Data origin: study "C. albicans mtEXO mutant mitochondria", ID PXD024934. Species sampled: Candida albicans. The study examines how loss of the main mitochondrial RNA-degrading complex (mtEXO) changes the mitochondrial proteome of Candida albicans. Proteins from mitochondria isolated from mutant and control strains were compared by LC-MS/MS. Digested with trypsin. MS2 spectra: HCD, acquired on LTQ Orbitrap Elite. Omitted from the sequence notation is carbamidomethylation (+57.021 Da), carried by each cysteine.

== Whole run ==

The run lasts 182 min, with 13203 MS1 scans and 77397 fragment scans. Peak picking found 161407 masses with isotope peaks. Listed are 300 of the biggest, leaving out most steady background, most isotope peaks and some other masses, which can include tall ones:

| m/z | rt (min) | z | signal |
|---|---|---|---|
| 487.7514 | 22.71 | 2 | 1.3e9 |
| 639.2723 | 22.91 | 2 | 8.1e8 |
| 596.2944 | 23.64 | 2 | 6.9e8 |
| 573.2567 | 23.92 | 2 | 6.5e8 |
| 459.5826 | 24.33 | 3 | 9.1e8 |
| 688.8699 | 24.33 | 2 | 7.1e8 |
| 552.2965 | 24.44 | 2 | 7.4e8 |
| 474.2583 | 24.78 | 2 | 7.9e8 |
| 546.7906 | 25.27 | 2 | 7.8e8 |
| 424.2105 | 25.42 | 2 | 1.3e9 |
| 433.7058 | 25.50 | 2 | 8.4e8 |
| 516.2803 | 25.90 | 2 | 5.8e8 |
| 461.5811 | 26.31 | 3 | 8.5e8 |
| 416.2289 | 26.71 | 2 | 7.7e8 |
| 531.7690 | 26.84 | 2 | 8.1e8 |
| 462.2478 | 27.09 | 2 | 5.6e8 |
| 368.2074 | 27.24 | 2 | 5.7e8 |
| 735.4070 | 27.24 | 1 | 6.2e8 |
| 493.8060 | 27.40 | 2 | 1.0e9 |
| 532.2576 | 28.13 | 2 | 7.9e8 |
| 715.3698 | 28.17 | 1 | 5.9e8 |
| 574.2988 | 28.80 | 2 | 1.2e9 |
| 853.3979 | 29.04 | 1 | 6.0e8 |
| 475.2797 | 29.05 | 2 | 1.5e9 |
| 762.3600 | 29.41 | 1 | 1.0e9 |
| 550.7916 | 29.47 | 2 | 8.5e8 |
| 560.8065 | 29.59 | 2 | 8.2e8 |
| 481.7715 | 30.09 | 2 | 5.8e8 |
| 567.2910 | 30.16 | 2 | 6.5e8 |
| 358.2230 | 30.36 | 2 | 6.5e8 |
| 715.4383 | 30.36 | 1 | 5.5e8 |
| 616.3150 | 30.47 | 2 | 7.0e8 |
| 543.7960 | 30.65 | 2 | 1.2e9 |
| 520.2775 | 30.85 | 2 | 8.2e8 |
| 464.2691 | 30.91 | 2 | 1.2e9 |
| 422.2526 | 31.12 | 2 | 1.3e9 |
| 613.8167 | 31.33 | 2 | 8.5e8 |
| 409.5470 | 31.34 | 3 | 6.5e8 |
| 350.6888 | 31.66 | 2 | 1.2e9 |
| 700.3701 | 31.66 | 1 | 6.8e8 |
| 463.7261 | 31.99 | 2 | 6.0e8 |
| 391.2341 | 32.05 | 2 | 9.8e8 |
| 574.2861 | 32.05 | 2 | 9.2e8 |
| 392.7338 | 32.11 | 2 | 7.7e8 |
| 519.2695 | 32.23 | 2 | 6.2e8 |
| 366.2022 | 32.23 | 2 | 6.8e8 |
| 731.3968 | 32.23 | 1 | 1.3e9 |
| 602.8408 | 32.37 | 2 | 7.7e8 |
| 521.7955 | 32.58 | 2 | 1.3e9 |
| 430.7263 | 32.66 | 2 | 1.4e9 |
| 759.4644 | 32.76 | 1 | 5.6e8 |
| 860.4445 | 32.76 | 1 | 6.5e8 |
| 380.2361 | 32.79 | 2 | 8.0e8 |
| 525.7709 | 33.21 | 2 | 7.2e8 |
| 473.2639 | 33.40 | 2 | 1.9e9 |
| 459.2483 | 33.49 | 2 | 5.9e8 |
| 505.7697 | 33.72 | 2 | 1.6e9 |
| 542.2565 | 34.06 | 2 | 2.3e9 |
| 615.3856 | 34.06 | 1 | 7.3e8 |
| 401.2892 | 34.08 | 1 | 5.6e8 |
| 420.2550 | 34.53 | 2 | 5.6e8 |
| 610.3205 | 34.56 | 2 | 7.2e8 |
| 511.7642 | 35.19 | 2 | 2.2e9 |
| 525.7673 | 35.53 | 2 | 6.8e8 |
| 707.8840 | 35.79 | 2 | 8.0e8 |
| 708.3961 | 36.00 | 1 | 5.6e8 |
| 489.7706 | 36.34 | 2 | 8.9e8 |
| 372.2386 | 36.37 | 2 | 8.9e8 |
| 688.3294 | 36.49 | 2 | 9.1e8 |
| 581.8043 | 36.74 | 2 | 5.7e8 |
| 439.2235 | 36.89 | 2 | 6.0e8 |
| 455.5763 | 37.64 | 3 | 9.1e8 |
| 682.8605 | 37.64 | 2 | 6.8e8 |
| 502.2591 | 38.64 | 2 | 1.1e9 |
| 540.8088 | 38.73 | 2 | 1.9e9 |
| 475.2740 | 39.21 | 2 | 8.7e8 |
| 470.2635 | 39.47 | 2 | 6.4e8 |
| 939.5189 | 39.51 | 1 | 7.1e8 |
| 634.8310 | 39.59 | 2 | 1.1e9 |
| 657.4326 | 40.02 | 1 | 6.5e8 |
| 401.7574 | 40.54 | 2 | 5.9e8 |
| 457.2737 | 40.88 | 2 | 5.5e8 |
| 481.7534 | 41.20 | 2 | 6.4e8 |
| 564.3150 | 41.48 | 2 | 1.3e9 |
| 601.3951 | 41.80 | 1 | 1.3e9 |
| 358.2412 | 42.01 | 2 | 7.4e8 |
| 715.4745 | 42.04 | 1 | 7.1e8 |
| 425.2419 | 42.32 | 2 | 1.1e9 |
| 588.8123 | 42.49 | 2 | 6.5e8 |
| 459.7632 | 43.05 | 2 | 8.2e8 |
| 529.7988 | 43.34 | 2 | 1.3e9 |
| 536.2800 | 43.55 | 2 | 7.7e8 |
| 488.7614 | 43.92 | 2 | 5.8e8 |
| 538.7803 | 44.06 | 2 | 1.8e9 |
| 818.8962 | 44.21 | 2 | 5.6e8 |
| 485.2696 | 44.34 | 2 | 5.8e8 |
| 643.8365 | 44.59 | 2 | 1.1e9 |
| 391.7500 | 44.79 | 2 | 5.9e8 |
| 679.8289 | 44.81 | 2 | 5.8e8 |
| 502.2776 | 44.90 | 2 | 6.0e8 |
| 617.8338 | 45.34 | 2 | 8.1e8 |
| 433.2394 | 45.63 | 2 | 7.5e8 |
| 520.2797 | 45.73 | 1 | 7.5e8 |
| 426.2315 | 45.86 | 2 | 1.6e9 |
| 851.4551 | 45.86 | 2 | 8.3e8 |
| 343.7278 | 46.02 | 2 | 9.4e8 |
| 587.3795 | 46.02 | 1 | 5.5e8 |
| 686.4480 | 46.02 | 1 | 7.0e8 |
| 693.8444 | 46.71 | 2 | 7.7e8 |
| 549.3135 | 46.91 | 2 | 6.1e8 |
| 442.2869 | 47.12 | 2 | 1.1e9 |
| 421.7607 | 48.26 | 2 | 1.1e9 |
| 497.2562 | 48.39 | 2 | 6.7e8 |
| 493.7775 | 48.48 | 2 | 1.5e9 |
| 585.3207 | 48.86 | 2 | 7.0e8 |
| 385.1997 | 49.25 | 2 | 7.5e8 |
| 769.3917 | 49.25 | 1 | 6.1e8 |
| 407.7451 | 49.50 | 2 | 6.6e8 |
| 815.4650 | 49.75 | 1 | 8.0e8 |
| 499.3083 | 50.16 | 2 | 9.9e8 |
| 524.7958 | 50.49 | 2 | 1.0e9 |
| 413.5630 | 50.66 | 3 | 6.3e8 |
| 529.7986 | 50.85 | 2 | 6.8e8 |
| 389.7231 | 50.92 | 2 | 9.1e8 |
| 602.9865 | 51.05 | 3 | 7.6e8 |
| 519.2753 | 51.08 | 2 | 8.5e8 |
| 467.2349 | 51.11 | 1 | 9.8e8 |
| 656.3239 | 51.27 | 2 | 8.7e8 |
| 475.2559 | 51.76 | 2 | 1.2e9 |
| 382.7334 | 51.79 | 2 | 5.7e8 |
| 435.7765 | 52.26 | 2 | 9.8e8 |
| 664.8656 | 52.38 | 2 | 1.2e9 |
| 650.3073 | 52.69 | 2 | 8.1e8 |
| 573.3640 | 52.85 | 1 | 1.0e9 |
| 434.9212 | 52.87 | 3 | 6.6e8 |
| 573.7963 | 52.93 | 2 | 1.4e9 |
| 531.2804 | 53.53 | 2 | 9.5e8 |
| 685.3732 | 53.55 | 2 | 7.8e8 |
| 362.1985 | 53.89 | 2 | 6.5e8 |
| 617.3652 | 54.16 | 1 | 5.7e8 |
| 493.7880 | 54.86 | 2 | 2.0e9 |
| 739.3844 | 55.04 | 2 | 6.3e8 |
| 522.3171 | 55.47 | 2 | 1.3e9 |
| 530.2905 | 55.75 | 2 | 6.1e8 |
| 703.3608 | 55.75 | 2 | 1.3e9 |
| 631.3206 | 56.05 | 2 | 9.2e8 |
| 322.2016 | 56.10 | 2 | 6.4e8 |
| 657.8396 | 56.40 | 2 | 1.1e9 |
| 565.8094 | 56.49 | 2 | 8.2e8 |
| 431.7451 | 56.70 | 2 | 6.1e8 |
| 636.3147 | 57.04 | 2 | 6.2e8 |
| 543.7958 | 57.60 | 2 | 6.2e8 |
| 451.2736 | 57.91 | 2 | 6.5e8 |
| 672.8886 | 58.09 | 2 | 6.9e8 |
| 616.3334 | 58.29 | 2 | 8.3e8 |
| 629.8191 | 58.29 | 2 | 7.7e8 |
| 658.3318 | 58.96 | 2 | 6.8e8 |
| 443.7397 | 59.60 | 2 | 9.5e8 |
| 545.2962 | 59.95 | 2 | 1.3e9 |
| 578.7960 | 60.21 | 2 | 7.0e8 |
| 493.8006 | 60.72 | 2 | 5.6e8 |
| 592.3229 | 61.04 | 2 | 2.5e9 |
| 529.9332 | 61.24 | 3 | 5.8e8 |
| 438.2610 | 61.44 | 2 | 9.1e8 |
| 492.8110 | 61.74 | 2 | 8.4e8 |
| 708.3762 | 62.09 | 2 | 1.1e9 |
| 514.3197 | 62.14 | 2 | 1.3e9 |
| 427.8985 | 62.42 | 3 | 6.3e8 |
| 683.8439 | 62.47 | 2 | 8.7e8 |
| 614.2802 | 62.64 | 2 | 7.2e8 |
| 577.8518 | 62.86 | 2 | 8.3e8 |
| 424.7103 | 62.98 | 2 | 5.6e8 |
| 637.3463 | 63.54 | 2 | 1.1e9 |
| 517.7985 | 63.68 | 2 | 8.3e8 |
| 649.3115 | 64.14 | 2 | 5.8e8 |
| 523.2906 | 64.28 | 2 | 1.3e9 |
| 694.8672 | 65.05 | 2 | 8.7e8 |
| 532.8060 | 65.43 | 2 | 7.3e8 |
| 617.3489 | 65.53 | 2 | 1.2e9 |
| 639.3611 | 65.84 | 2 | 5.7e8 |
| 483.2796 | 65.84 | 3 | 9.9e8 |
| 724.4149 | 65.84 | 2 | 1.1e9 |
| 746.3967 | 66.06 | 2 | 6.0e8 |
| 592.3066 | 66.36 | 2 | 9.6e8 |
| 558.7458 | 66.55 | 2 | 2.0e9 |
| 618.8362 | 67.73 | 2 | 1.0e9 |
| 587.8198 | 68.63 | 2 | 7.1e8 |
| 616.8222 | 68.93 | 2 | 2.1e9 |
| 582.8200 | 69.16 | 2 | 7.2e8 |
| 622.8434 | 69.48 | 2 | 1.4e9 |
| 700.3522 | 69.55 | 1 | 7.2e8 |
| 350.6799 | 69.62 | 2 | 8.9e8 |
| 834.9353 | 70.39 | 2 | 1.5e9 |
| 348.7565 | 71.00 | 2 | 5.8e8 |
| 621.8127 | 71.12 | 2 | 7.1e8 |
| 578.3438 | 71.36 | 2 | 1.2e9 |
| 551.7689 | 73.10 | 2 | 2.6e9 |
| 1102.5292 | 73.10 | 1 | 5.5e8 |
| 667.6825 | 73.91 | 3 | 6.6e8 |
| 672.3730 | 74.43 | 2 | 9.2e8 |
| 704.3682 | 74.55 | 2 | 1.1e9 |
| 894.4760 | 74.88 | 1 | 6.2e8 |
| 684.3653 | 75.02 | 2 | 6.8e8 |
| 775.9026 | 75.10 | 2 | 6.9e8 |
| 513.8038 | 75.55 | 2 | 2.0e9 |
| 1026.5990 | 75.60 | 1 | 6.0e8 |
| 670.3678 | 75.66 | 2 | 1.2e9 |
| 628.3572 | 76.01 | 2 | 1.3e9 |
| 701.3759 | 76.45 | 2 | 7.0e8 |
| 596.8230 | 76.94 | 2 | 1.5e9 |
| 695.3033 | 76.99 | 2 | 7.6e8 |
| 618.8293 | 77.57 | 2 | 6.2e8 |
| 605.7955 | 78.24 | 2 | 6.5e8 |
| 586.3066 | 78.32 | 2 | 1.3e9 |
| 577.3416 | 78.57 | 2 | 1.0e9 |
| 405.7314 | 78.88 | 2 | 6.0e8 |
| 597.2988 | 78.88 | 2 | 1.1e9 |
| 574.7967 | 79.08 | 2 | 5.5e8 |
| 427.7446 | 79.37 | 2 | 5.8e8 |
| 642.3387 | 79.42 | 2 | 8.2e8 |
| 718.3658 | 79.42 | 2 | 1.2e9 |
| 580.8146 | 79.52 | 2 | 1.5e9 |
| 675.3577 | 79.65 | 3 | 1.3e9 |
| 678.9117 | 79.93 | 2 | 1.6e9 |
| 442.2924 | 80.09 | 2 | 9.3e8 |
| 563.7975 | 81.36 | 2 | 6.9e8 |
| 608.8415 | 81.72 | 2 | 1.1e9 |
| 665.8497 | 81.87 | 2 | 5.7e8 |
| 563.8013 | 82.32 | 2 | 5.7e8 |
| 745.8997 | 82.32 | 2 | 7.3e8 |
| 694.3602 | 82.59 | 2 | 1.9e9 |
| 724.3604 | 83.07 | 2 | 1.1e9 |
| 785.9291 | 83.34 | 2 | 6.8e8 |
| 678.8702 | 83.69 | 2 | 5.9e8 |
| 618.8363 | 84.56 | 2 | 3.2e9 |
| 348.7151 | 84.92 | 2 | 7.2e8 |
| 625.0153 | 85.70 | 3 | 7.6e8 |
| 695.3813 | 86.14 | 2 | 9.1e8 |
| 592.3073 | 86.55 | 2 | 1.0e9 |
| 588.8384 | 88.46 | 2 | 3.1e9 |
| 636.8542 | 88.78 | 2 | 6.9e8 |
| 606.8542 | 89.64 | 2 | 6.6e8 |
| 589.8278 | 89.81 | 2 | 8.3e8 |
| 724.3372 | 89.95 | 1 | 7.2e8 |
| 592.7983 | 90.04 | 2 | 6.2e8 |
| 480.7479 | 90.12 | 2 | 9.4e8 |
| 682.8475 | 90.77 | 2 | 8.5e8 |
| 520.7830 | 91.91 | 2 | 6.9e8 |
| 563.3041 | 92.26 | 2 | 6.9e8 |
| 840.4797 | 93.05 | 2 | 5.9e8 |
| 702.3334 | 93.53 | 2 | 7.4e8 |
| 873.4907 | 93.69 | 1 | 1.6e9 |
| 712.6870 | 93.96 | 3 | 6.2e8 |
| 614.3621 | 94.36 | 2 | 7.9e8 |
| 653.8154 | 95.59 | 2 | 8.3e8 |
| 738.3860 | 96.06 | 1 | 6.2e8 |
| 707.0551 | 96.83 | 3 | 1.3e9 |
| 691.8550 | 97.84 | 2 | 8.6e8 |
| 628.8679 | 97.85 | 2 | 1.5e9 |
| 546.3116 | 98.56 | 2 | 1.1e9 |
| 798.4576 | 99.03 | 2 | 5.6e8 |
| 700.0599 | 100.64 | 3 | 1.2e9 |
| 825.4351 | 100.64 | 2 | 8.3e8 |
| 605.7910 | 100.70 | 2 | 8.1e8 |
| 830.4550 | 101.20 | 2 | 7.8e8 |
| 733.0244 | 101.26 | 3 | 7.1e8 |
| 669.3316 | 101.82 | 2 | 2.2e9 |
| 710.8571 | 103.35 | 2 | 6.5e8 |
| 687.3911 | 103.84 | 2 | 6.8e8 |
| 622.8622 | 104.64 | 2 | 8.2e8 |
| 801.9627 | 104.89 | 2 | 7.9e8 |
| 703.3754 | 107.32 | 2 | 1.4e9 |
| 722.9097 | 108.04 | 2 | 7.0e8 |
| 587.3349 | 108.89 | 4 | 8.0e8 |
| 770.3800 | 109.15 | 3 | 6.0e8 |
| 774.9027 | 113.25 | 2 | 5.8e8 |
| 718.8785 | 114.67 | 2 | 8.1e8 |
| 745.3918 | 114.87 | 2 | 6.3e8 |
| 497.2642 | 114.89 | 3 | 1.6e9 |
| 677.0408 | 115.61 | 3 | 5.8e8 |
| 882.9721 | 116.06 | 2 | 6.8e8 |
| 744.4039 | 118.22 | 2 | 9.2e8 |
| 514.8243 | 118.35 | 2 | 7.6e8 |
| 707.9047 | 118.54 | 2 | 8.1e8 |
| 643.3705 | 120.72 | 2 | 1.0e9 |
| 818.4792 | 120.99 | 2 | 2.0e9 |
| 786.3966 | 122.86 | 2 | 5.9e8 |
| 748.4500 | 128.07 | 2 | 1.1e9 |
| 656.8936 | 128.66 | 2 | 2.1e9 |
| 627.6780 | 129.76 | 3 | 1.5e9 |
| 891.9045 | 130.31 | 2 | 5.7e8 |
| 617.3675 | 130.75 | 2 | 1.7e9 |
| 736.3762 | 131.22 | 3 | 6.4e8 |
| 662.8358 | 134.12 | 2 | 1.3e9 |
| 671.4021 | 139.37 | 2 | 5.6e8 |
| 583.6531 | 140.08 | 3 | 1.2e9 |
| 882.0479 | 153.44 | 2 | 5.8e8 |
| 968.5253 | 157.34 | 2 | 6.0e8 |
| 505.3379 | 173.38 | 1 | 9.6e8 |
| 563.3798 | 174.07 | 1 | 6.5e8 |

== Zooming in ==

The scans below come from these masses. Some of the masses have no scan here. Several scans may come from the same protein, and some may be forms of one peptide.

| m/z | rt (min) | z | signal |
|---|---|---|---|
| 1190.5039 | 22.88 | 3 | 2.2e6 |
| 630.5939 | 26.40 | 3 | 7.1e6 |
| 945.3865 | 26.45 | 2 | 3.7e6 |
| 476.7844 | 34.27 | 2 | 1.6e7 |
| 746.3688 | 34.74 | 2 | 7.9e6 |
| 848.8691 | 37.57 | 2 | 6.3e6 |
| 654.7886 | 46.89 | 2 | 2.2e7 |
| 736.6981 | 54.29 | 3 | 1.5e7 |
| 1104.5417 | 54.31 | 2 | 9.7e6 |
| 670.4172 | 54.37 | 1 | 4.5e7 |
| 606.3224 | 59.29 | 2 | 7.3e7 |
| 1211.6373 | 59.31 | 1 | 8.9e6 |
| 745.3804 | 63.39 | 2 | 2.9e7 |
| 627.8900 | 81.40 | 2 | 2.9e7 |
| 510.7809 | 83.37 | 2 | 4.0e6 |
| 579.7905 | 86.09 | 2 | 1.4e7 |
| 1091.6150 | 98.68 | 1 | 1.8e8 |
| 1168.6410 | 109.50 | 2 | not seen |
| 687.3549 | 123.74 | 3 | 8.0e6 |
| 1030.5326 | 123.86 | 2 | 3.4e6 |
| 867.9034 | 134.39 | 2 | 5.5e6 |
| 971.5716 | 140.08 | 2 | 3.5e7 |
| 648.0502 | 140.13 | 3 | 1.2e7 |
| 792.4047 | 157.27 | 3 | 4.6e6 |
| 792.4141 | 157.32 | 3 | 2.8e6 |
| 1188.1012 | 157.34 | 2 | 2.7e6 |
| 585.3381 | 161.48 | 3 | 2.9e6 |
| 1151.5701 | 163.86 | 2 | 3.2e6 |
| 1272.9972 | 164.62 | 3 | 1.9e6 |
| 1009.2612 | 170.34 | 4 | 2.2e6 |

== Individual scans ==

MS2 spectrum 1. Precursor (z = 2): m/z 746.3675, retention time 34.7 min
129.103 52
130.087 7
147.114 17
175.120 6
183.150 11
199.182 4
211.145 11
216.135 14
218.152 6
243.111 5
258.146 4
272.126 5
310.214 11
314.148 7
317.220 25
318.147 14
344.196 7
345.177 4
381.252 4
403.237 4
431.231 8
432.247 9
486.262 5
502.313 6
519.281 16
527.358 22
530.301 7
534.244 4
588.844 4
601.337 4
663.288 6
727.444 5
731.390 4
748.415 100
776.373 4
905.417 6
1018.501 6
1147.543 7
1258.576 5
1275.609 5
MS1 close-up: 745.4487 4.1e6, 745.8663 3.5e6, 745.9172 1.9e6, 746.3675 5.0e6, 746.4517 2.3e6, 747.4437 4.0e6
Fragment annotation:
  129.103 y(1)-H2O
  147.114 y(1)
  216.135 b(2)
  1147.543 y(9)
  130.087 y(1)-NH3
  344.196 b(3)
  1018.501 y(8)
  663.288 y(5)
  905.417 y(7)
  1275.609 y(10)
  1258.576 y(10)-NH3
  534.244 y(4)
  776.373 y(6)
  258.146 y(2)-H2O
Ranking:
- SKQELEIEEEEK isolated at M+1	0.99
Protein: Sphingosine hydroxylase (SUR2, Q5A0J3)

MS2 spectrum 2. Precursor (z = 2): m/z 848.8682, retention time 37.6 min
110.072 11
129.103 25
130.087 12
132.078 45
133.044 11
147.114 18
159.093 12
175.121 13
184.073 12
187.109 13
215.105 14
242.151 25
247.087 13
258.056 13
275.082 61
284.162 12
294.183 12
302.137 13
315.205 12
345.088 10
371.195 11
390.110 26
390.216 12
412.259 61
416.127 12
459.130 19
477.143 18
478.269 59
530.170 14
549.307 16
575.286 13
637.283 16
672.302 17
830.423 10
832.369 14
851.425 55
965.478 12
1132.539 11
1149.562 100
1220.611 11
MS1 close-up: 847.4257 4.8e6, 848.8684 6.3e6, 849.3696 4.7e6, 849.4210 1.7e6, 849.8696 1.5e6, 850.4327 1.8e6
Fragment annotation:
  1149.562 y(11)
  275.082 b(2)
  478.269 y(4)
  390.110 b(3)
  129.103 y(1)-H2O
  459.130 b(4)-H2O
  477.143 b(4)
  147.114 y(1)
  549.307 y(5)
  530.170 b(5)-H2O
  258.056 b(2)-NH3
  247.087 a(2)
  575.286 y(11)++
  965.478 y(9)
  294.183 y(2)
  130.087 y(1)-NH3
  133.044 imm C(cam)
  1132.539 y(11)-NH3
Ranking:
- NCDSAPSSTNNAPSFK	0.99
Protein: mRNA-binding translational activator (GIS2, Q59YJ9)

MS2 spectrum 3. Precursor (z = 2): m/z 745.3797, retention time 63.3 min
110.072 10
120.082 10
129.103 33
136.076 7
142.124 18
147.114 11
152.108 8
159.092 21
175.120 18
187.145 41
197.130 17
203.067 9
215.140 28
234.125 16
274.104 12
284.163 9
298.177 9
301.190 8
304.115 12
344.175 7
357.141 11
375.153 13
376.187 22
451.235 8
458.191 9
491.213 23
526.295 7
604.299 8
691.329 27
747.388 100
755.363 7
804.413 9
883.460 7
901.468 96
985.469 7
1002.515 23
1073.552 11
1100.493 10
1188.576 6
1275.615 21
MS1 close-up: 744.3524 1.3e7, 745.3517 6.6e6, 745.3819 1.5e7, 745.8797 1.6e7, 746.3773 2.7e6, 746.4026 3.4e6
Fragment annotation:
  901.468 y(9)
  187.145 a(2)
  129.103 y(1)-H2O
  215.140 b(2)
  691.329 y(7)
  491.213 y(5)
  1002.515 y(10)
  376.187 y(4)
  1275.615 y(13)
  197.130 b(2)-H2O
  375.153 int(TSDA)
  274.104 int(SDA)
  304.115 int(TSD)
  1073.552 y(11)
  147.114 y(1)
  203.067 int(SD)
  284.163 b(3)-H2O
  298.177 int(PLS)
  804.413 y(8)
  604.299 y(6)
  451.235 y(9)++
  883.460 y(9)-H2O
  1188.576 y(12)
Ranking:
- LTSDATPLSIDGGDK	0.99
Protein: Mannan endo-1,6-alpha-mannosidase DCW1 (DCW1, Q5AD78)

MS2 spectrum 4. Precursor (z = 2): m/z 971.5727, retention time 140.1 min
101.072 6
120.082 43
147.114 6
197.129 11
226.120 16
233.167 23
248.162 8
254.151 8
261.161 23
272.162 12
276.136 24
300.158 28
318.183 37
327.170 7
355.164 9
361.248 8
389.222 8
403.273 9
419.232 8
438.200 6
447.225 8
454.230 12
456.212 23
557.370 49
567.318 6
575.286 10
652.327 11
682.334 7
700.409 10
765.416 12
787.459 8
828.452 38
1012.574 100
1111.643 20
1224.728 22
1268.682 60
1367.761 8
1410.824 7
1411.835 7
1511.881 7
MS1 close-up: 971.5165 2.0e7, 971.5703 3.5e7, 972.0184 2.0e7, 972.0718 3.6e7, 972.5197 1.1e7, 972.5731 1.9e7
Fragment annotation:
  1012.574 y(9)
  557.370 y(5)
  120.082 imm F
  318.183 b(3)
  233.167 a(2)
  456.212 int(PQTE)
  261.161 b(2)
  1224.728 y(11)
  1111.643 y(10)
  226.120 int(PQ)
  272.162 int(GLT)
  197.129 int(VP)
  700.409 b(7)-H2O
  248.162 y(2)
  1367.761 b(13)-H2O
  787.459 y(7)
  361.248 y(3)
  254.151 int(GLT-H2O)
  1411.835 y(13) isotope
  1410.824 y(13)
  327.170 int(PQT)
  1511.881 y(14)
  147.114 y(1)
  101.072 imm Q
Ranking:
- FLGLTSVLVPQTEPVITK	0.99
Protein: Mannan endo-1,6-alpha-mannosidase DCW1 (DCW1, Q5AD78)
Looks chimeric with: ADIFQVPETLPQEVLDK [z=2] - b(3) 300.158, b(4) 447.225, b(5) 575.286, y(7) 828.452, y(11) 1268.682

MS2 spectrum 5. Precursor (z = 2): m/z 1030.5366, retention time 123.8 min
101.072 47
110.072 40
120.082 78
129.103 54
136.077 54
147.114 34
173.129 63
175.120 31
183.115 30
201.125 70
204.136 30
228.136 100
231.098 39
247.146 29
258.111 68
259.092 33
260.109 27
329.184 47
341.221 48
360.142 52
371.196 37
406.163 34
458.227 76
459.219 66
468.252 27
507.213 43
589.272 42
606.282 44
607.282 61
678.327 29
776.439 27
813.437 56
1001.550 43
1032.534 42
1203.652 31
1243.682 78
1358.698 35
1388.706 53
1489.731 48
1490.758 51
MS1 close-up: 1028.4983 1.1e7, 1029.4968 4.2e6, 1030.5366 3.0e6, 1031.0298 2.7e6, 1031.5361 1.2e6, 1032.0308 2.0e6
Fragment annotation:
  1243.682 y(11)
  458.227 b(4)
  201.125 b(2)
  173.129 a(2)
  129.103 y(1)-H2O
  136.077 imm Y
  1489.731 y(13)
  101.072 imm Q
  329.184 b(3)
  110.072 imm H
  371.196 int(IQE)
  1358.698 y(12)
  147.114 y(1)
  183.115 b(2)-H2O
  204.136 y(2)
  468.252 y(4)
Ranking:
- SIQELMDPLTDHVIYTGK	0.90
Protein: NADH kinase (POS5, Q5ADP1)

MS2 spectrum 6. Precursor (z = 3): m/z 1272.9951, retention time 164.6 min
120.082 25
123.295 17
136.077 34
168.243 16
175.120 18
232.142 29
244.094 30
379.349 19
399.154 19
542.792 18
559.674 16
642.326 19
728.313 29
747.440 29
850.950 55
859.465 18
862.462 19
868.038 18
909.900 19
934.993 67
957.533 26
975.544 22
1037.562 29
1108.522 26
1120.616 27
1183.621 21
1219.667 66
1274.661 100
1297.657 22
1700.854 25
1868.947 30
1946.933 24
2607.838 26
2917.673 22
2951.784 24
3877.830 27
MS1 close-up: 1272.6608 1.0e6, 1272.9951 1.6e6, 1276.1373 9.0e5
Fragment annotation: no ion series assigned
Ranking: no reliable match

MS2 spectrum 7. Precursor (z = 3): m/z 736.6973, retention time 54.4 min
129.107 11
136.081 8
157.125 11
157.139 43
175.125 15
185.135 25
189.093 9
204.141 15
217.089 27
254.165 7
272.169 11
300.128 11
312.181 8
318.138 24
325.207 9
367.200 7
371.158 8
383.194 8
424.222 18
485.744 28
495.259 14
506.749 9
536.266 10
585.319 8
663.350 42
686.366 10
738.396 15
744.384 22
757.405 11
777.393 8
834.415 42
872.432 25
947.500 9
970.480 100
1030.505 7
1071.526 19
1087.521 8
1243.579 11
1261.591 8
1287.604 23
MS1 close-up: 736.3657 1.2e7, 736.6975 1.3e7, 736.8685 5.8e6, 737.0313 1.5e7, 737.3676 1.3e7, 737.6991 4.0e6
Fragment annotation:
  834.415 y(9)
  663.350 y(7)
  872.432 b(8)
  424.222 y(4)
  495.259 y(5)
  757.405 b(7)
  1243.579 b(13)-H2O
  686.366 b(6)
  947.500 y(10)
  506.749 b(10)-H2O++
  1261.591 b(13)
  1087.521 b(11)
  777.393 y(8)
  585.319 b(5)
  367.200 y(3)
  1030.505 b(10)
  254.165 b(2)
Ranking:
- RPAPYTADTGGSSIGNPAAGYGK	0.99
Protein: Mannan endo-1,6-alpha-mannosidase DCW1 (DCW1, Q5AD78)

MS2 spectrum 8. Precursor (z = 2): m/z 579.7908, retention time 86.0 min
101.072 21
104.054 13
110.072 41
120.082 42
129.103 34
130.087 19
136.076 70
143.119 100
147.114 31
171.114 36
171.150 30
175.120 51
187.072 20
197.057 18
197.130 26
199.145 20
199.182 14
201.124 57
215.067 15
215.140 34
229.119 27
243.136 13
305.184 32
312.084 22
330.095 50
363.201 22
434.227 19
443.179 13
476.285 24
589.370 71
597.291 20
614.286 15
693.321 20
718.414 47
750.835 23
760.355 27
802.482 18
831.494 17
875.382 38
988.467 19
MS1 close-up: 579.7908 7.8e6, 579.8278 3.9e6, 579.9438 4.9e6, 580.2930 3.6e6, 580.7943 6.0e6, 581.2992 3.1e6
Fragment annotation:
  143.119 a(2)
  136.076 imm Y
  875.382 y(7)
  171.114 b(2)
  129.103 y(1)-H2O
  305.184 y(3)
  147.114 y(1)
  760.355 y(6)
  597.291 y(5)
  434.227 y(4)
  130.087 y(1)-NH3
  988.467 y(8)
Ranking:
- GLLDYYEGTK	0.99
Protein: Mannan endo-1,6-alpha-mannosidase DCW1 (DCW1, Q5AD78)

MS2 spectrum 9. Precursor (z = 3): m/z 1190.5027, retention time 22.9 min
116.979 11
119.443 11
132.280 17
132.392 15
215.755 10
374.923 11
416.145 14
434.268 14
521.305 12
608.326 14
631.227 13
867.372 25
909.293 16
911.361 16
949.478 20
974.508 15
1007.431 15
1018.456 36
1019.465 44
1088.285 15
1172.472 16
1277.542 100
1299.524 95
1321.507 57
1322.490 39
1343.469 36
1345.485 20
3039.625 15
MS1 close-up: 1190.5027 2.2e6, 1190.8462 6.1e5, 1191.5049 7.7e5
Fragment annotation: no ion series assigned
Ranking: none found

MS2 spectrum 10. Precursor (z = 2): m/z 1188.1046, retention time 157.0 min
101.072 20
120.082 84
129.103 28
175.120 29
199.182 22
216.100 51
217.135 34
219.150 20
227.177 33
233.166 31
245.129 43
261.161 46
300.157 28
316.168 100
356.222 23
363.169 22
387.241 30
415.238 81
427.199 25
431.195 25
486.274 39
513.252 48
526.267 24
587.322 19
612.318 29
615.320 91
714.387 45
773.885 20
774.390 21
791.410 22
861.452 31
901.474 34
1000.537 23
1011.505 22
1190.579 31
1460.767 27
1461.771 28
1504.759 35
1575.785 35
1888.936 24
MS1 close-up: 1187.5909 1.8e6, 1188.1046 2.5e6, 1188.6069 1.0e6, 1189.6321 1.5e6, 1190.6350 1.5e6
Fragment annotation:
  120.082 imm F
  1504.759 y(12)
  1575.785 y(13)
  901.474 y(7)
  227.177 b(2)
  175.120 y(1)
  431.195 int(LEMG)
  526.267 b(5)-H2O
  1888.936 y(16)
  356.222 b(3)
  1000.537 y(8)
  199.182 a(2)
  101.072 imm Q
Ranking:
- ILEMGQQAFEDIVEQNEILR	0.90
Protein: Protein transport protein BOS1 (CAALFM_C102510WA, Q5AIB3)

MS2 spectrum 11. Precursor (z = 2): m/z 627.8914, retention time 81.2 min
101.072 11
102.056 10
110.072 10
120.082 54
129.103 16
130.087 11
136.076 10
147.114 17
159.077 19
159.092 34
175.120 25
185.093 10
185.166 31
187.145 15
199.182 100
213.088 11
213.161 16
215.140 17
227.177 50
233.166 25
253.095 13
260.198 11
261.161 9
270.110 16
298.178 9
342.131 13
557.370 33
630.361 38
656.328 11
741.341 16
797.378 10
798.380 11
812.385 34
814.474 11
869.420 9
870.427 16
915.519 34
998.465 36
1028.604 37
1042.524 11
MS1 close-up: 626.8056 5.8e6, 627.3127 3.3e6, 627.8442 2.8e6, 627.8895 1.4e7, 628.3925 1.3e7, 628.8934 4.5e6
Fragment annotation:
  199.182 a(2)
  227.177 b(2)
  1028.604 y(9)
  915.519 y(8)
  557.370 y(5)
  147.114 y(1)
  129.103 y(1)-H2O
  260.198 y(2)
  814.474 y(7)
  130.087 y(1)-NH3
  101.072 imm Q
  102.056 imm E
  298.178 int(PSL)
Ranking:
- IIITEQPSLIK	0.98
Protein: Sphingosine hydroxylase (SUR2, Q5A0J3)

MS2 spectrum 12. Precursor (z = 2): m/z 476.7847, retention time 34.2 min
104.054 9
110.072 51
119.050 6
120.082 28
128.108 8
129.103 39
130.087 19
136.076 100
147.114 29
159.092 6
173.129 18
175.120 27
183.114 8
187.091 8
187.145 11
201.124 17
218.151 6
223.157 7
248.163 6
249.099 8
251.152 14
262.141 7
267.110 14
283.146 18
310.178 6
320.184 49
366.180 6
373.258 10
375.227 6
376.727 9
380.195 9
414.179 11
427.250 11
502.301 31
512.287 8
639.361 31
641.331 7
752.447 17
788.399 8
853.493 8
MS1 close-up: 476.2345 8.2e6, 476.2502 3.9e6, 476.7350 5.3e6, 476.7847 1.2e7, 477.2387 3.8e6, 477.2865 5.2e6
Fragment annotation:
  110.072 imm H
  320.184 y(5)++
  639.361 y(5)
  502.301 y(4)
  175.120 y(1)
  173.129 a(2)
  201.124 b(2)
  752.447 y(6)
  267.110 int(HE)
  251.152 int(LH)
  427.250 y(7)++
  373.258 y(3)
  376.727 y(6)++
  380.195 int(LHE)
  183.114 b(2)-H2O
  249.099 int(HE-H2O)
  853.493 y(7)
  223.157 int(LH-CO)
  366.180 int(HEV)
Ranking:
- VTLHEVVR	0.99
Protein: Sphingosine hydroxylase (SUR2, Q5A0J3)

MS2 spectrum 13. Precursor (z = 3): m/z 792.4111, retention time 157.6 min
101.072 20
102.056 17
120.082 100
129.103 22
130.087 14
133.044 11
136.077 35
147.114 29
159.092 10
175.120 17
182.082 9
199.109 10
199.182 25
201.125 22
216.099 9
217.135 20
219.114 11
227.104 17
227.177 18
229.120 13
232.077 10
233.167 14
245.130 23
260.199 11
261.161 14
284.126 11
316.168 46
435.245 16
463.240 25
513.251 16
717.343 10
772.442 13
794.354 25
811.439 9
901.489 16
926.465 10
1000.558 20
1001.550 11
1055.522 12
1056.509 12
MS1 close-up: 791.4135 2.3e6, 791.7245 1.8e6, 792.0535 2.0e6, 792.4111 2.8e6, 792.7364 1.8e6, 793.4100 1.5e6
Same neutral mass as scan 10, at another charge. The peaks in common include scan 10's b(2), y(1), y(7) and y(8).
Fragment annotation:
  120.082 imm F
  199.182 a(2)
  101.072 imm Q
  1000.558 y(8)
  227.177 b(2)
  175.120 y(1)
  102.056 imm E
  901.489 y(7)
  772.442 y(6)
Ranking:
- ILEMGQQAFEDIVEQNEILR	0.90
Protein: Protein transport protein BOS1 (CAALFM_C102510WA, Q5AIB3)

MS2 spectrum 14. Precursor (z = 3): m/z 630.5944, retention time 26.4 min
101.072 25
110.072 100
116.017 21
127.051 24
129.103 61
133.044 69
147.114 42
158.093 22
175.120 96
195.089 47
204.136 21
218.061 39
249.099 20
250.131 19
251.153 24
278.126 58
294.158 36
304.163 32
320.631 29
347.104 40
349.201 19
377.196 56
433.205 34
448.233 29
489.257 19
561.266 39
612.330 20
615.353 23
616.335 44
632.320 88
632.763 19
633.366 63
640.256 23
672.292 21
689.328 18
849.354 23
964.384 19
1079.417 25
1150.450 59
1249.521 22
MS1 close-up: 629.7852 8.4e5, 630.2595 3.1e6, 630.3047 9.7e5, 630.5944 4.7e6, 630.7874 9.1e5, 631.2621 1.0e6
Fragment annotation:
  110.072 imm H
  175.120 y(1)
  133.044 a(1)
  1150.450 y(9)
  195.089 int(GH)
  347.104 b(3)
  561.266 y(4)
  218.061 b(2)
  294.158 int(VGH)
  433.205 y(3)
  304.163 y(2)
  320.631 b(6)++
  1079.417 y(8)
  101.072 imm Q
  849.354 y(6)
  640.256 b(6)
  158.093 y(1)-NH3
  1249.521 y(10)
  672.292 y(5)-NH3
  964.384 y(7)
  689.328 y(5)
Ranking:
- CGEVGHVADDCQQEER isolated at M+1	0.99
Protein: mRNA-binding translational activator (GIS2, Q59YJ9)

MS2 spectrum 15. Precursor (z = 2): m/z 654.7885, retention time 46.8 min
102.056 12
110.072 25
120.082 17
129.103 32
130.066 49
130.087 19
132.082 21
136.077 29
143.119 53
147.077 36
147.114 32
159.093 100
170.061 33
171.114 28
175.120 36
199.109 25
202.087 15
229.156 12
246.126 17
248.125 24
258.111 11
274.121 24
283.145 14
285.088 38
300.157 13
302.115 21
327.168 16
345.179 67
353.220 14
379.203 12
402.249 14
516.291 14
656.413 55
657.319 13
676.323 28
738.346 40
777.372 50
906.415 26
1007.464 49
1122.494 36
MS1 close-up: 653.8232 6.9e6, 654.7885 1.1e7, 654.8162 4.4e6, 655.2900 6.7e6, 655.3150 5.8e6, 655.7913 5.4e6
Fragment annotation:
  159.093 imm W
  777.372 y(7)
  1007.464 y(9)
  175.120 y(1)
  1122.494 y(10)
  676.323 y(6)
  906.415 y(8)
  274.121 a(2)
  302.115 b(2)
  516.291 y(5)
  402.249 y(4)
  102.056 imm E
Ranking:
- WDTETCNGGLR	0.99
Protein: Mannan endo-1,6-alpha-mannosidase DCW1 (DCW1, Q5AD78)

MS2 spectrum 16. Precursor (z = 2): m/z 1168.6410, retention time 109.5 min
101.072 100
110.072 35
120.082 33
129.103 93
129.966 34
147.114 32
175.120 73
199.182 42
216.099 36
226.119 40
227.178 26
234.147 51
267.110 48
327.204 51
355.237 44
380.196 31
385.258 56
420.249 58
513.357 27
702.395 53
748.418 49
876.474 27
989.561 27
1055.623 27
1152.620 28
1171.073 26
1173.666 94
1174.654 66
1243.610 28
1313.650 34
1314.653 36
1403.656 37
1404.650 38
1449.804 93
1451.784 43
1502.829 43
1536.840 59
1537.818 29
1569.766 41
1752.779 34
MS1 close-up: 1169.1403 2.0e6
Fragment annotation: no ion series assigned
Ranking: none found

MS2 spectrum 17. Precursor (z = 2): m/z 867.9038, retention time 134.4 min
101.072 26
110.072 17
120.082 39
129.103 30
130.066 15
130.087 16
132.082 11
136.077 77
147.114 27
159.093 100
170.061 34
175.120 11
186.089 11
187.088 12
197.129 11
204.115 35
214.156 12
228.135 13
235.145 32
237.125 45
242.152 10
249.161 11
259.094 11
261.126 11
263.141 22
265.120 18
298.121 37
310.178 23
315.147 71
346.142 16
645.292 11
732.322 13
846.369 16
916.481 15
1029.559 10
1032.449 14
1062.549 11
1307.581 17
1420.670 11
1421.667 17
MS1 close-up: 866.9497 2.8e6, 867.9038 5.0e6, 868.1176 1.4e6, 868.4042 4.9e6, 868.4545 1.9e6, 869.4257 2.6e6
Fragment annotation:
  159.093 imm W
  136.077 imm Y
  315.147 b(2)
  120.082 imm F
  298.121 b(2)-NH3
  129.103 y(1)-H2O
  147.114 y(1)
  101.072 imm Q
  310.178 y(2)
  1307.581 y(10)
  1421.667 y(11) isotope
  130.087 y(1)-NH3
  846.369 y(7)
  1032.449 y(8)
  732.322 y(6)
  214.156 int(QI-CO)
  1420.670 y(11)
  645.292 y(5)
  242.152 int(QI)
Ranking:
- WQIFQWNSGYDYK	0.99
Protein: Mannan endo-1,6-alpha-mannosidase DCW1 (DCW1, Q5AD78)

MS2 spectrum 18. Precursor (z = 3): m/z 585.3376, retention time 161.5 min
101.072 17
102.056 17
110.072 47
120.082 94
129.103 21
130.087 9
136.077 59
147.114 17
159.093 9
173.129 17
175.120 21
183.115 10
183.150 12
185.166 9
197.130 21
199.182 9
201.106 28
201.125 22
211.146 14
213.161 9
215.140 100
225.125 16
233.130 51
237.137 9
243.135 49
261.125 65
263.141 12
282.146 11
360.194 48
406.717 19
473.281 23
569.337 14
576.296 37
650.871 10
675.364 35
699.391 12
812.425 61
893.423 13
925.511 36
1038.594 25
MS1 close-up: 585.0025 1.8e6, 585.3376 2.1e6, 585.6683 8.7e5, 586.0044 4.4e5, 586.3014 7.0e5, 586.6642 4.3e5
Fragment annotation: no ion series assigned
Ranking: not identified

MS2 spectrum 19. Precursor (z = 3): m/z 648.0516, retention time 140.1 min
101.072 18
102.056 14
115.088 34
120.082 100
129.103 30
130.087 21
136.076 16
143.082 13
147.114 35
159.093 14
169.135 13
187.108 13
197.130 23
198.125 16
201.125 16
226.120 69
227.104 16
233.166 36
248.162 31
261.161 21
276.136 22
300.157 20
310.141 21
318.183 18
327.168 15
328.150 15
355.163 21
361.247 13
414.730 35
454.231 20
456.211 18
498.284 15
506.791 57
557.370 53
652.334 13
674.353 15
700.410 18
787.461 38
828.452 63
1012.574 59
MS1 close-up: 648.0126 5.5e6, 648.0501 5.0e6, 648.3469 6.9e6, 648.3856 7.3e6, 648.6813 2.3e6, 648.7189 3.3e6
The same neutral mass as scan 4, in a different charge state and at about the same time. The peaks in common include scan 4's b(2), b(3), y(1), y(2), y(3), y(5), y(7) and y(9).
Fragment annotation:
  120.082 imm F
  226.120 int(PQ)
  1012.574 y(9)
  506.791 y(9)++
  557.370 y(5)
  787.461 y(7)
  233.166 a(2)
  147.114 y(1)
  248.162 y(2)
  129.103 y(1)-H2O
  197.130 int(VP)
  261.161 b(2)
  130.087 y(1)-NH3
  310.141 int(TEP-H2O)
  456.211 int(PQTE)
  700.410 b(7)-H2O
  101.072 imm Q
  318.183 b(3)
  198.125 int(PQ-CO)
  227.104 int(EP)
  328.150 int(TEP)
  327.168 int(PQT)
  102.056 imm E
  361.247 y(3)
  652.334 int(PQTEPV)
  187.108 int(SV)
  169.135 int(VP-CO)
Ranking:
- FLGLTSVLVPQTEPVITK	0.90
Protein: Mannan endo-1,6-alpha-mannosidase DCW1 (DCW1, Q5AD78)

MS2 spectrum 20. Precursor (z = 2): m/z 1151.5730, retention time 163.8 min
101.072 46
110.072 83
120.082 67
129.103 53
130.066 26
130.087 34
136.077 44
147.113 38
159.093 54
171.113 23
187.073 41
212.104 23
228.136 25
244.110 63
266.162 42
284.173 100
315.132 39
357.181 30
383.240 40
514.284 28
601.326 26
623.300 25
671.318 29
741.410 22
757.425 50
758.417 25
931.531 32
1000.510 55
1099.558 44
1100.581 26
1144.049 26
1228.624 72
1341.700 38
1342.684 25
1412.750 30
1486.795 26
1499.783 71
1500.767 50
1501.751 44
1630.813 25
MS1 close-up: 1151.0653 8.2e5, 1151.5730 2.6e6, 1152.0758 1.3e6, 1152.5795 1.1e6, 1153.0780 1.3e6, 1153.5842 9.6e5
Fragment annotation:
  284.173 y(2)
  110.072 imm H
  1228.624 y(10)
  1499.783 y(13)
  244.110 b(2)
  1000.510 y(8)
  159.093 imm W
  129.103 y(1)-H2O
  101.072 imm Q
  266.162 y(2)-H2O
  187.073 int(GE)
  383.240 y(3)
  315.132 int(GEQ)
  147.113 y(1)
  1341.700 y(11)
  130.087 y(1)-NH3
  357.181 int(GLGE)
  1412.750 y(12)
  671.318 b(6)
  514.284 y(4)
  1630.813 y(14)
  228.136 int(NL)
  171.113 int(GL)
  741.410 y(6)
Ranking:
- WGLGEQMSALEVMQNLMVHK isolated at M+1	0.99
Protein: Mannan endo-1,6-alpha-mannosidase DCW1 (DCW1, Q5AD78)

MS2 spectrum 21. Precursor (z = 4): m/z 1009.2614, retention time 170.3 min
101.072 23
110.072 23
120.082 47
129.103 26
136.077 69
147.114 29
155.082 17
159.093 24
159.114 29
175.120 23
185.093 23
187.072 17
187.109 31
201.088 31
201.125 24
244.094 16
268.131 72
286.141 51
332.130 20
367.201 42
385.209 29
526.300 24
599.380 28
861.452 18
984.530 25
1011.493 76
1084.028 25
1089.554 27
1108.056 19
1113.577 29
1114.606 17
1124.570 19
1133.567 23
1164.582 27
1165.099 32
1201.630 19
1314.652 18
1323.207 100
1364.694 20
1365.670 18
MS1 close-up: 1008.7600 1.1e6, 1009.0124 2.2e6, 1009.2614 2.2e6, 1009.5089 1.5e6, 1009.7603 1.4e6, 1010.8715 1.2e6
Fragment annotation:
  136.077 imm Y
  120.082 imm F
  201.088 b(2)
  147.114 y(1)
  129.103 y(1)-H2O
  526.300 y(4)
  110.072 imm H
  101.072 imm Q
  332.130 b(3)
Ranking:
- EAMIEFINHLHQQYPSINVIVNQEVADELMHELK isolated at M+2	0.30
- EAMIEFIN[Deamidated]HLHQQYPSINVIVNQEVADELMHELK isolated at M+1	0.10
- EAMIEFINHLHQQYPSIN[Deamidated]VIVNQEVADELMHELK isolated at M+1	0.10
- something unlisted	0.50
Protein: NADH kinase (POS5, Q5ADP1), if the peptide is right

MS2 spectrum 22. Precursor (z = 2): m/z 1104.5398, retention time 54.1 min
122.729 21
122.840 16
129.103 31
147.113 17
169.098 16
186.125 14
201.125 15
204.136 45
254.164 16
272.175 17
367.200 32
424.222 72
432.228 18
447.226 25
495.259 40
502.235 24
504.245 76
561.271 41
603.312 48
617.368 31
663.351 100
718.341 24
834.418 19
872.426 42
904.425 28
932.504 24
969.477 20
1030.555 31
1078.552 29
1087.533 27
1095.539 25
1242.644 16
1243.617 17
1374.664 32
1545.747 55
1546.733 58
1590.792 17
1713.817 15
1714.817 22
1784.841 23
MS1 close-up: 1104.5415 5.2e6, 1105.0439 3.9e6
The same neutral mass as scan 7, at another charge and at about the same time. Shared peaks include scan 7's b(2), b(8), b(11), y(3), y(4), y(5), y(7) and y(9).
Fragment annotation:
  663.351 y(7)
  424.222 y(4)
  1545.747 b(16)
  204.136 y(2)
  872.426 b(8)
  495.259 y(5)
  1374.664 b(14)
  367.200 y(3)
  129.103 y(1)-H2O
  1087.533 b(11)
  1095.539 precursor-H2O++
  1784.841 b(19)
  1714.817 b(18) isotope
  834.418 y(9)
  147.113 y(1)
  254.164 b(2)
  169.098 int(PA)
  1713.817 b(18)
  201.125 int(SI)
  186.125 y(2)-H2O
Ranking:
- RPAPYTADTGGSSIGNPAAGYGK	0.90
Protein: Mannan endo-1,6-alpha-mannosidase DCW1 (DCW1, Q5AD78)

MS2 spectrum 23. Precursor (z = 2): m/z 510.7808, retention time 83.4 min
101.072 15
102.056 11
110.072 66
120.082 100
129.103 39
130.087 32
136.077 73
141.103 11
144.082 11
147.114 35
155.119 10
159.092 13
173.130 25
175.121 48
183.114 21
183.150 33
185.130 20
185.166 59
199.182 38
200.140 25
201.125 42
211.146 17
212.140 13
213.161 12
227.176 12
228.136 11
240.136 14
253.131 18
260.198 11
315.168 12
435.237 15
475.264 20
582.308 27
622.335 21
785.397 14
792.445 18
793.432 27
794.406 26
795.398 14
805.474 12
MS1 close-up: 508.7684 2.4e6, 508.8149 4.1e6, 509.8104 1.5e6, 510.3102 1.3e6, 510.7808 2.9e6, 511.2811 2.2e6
Fragment annotation:
  120.082 imm F
  136.077 imm Y
  175.121 y(1)
  201.125 a(2)
  582.308 y(4)
  792.445 y(6)
  435.237 y(3)
  102.056 a(1)
Ranking:
- EVPIFPYR	0.30
- something unlisted	0.70

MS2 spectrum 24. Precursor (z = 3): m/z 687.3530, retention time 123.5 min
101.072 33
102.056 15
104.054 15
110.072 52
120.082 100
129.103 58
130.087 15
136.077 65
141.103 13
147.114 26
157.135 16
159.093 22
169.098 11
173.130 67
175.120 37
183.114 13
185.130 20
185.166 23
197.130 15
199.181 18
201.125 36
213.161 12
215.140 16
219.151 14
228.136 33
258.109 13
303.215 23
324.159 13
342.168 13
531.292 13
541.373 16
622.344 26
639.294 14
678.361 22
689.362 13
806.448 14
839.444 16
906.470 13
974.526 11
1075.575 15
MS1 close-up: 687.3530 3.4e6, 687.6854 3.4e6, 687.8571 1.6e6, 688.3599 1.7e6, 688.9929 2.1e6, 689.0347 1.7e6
Fragment annotation:
  173.130 a(2)
  136.077 imm Y
  129.103 y(1)-H2O
  110.072 imm H
  201.125 b(2)
  101.072 imm Q
  622.344 y(11)++
  147.114 y(1)
  102.056 imm E
  104.054 imm M
  130.087 y(1)-NH3
  183.114 b(2)-H2O
Ranking:
- SIQELMDPLTDHVIYTGK	0.60
- something unlisted	0.40
Protein: NADH kinase (POS5, Q5ADP1), if the peptide is right

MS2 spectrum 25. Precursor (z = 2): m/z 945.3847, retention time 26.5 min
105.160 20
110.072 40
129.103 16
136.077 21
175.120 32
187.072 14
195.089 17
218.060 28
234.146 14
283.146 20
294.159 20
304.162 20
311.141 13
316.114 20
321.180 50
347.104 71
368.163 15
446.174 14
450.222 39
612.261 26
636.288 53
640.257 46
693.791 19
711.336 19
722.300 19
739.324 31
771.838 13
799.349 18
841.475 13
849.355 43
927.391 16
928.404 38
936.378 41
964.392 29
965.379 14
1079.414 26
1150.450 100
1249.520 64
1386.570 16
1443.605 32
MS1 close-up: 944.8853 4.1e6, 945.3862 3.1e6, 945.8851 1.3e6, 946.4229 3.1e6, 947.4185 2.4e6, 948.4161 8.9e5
Fragment annotation:
  1150.450 y(9)
  347.104 b(3)
  1249.520 y(10)
  640.257 b(6)
  849.355 y(6)
  936.378 precursor-NH3++
  110.072 imm H
  175.120 y(1)
  1443.605 y(12)
  739.324 b(7)
  964.392 y(7)
  218.060 b(2)
  1079.414 y(8)
  612.261 a(6)
  304.162 y(2)
  294.159 int(VGH)
  693.791 y(11)++
  722.300 y(12)++
  195.089 int(GH)
  1386.570 y(11)
  187.072 int(GE)
  446.174 b(4)
  771.838 y(13)++
Ranking:
- CGEVGHVADDCQQEER isolated at M+1	0.99
Protein: mRNA-binding translational activator (GIS2, Q59YJ9)

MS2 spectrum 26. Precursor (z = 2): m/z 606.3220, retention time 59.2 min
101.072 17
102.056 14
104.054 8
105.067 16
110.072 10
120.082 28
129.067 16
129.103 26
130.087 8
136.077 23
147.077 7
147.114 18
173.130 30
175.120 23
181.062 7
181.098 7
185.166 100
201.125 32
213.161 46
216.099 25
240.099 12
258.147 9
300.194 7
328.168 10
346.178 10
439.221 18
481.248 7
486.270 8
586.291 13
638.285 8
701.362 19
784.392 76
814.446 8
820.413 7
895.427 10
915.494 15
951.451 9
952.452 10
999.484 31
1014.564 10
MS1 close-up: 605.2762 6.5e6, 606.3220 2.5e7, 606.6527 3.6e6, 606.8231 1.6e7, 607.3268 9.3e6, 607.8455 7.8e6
Fragment annotation:
  185.166 a(2)
  784.392 y(6)
  213.161 b(2)
  201.125 int(LS)
  999.484 y(8)
  173.130 int(LS-CO)
  120.082 imm F
  129.103 y(1)-H2O
  216.099 int(SQ)
  136.077 imm Y
  439.221 y(3)
  147.114 y(1)
  101.072 imm Q
  102.056 imm E
  586.291 y(4)
  346.178 int(PTF)
  895.427 y(7)-NH3
  328.168 int(PTF-H2O)
  258.147 y(2)-H2O
  638.285 int(PTFYE)
  130.087 y(1)-NH3
  300.194 b(3)
Ranking:
- VLSQPTFYEK	0.99
Protein: Sphingosine hydroxylase (SUR2, Q5A0J3)

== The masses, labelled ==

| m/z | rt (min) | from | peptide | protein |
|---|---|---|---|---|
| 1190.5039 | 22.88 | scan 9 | unknown | - |
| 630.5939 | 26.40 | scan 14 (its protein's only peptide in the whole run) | CGEVGHVADDCQQEER isolated at M+1 | GIS2 (rests on one peptide) |
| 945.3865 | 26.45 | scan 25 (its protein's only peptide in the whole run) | CGEVGHVADDCQQEER isolated at M+1 | GIS2 (rests on one peptide) |
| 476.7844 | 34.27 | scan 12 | VTLHEVVR | SUR2 |
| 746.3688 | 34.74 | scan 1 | SKQELEIEEEEK isolated at M+1 | SUR2 |
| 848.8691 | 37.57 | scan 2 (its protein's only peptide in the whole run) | NCDSAPSSTNNAPSFK | GIS2 (rests on one peptide) |
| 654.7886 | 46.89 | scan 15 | WDTETCNGGLR | DCW1 |
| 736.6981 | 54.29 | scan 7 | RPAPYTADTGGSSIGNPAAGYGK | DCW1 |
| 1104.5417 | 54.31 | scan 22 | RPAPYTADTGGSSIGNPAAGYGK | DCW1 |
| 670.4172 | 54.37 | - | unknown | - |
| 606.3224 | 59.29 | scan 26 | VLSQPTFYEK | SUR2 |
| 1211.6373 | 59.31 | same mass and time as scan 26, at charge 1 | VLSQPTFYEK | SUR2 |
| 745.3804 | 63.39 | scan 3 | LTSDATPLSIDGGDK | DCW1 |
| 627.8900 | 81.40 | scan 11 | IIITEQPSLIK | SUR2 |
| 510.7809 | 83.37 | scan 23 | EVPIFPYR (only a guess) | - |
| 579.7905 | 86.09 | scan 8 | GLLDYYEGTK | DCW1 |
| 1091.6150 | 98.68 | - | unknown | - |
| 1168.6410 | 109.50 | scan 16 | unknown | - |
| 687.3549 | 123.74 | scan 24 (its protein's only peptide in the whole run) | SIQELMDPLTDHVIYTGK (uncertain) | POS5, if the peptide is right (rests on one peptide) |
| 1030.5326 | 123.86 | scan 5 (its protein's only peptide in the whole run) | SIQELMDPLTDHVIYTGK | POS5 (rests on one peptide) |
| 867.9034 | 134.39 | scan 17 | WQIFQWNSGYDYK | DCW1 |
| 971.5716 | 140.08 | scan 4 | FLGLTSVLVPQTEPVITK | DCW1 |
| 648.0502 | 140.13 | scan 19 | FLGLTSVLVPQTEPVITK | DCW1 |
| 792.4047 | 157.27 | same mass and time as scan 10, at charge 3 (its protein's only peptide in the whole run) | ILEMGQQAFEDIVEQNEILR | Protein transport protein BOS1 (Q5AIB3) (rests on one peptide) |
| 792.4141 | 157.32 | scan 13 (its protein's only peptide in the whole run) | ILEMGQQAFEDIVEQNEILR | Protein transport protein BOS1 (Q5AIB3) (rests on one peptide) |
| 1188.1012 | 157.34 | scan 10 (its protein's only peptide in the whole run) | ILEMGQQAFEDIVEQNEILR | Protein transport protein BOS1 (Q5AIB3) (rests on one peptide) |
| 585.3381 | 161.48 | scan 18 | unknown | - |
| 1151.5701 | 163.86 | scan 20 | WGLGEQMSALEVMQNLMVHK isolated at M+1 | DCW1 |
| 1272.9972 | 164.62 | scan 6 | unknown | - |
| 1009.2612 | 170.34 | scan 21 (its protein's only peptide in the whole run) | EAMIEFINHLHQQYPSINVIVNQEVADELMHELK isolated at M+2 (only a guess) | POS5, if the peptide is right (rests on one peptide) |

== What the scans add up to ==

- Scans 1, 11, 12 and 26: 4 peptides of Sphingosine hydroxylase (SUR2, Q5A0J3). These scans cover residues 13-33, 82-89 and 321-332 of its 342 residues.
- Scans 2, 14 and 25: 2 peptides of mRNA-binding translational activator (GIS2, Q59YJ9). These scans cover residues 12-27 and 87-102 of its 175 residues.
- Scans 3, 4, 7, 8, 15, 17, 19, 20 and 22: 7 peptides of Mannan endo-1,6-alpha-mannosidase DCW1 (DCW1, Q5AD78). These scans cover residues 39-48, 156-179, 318-335 and 372-429 of its 452 residues.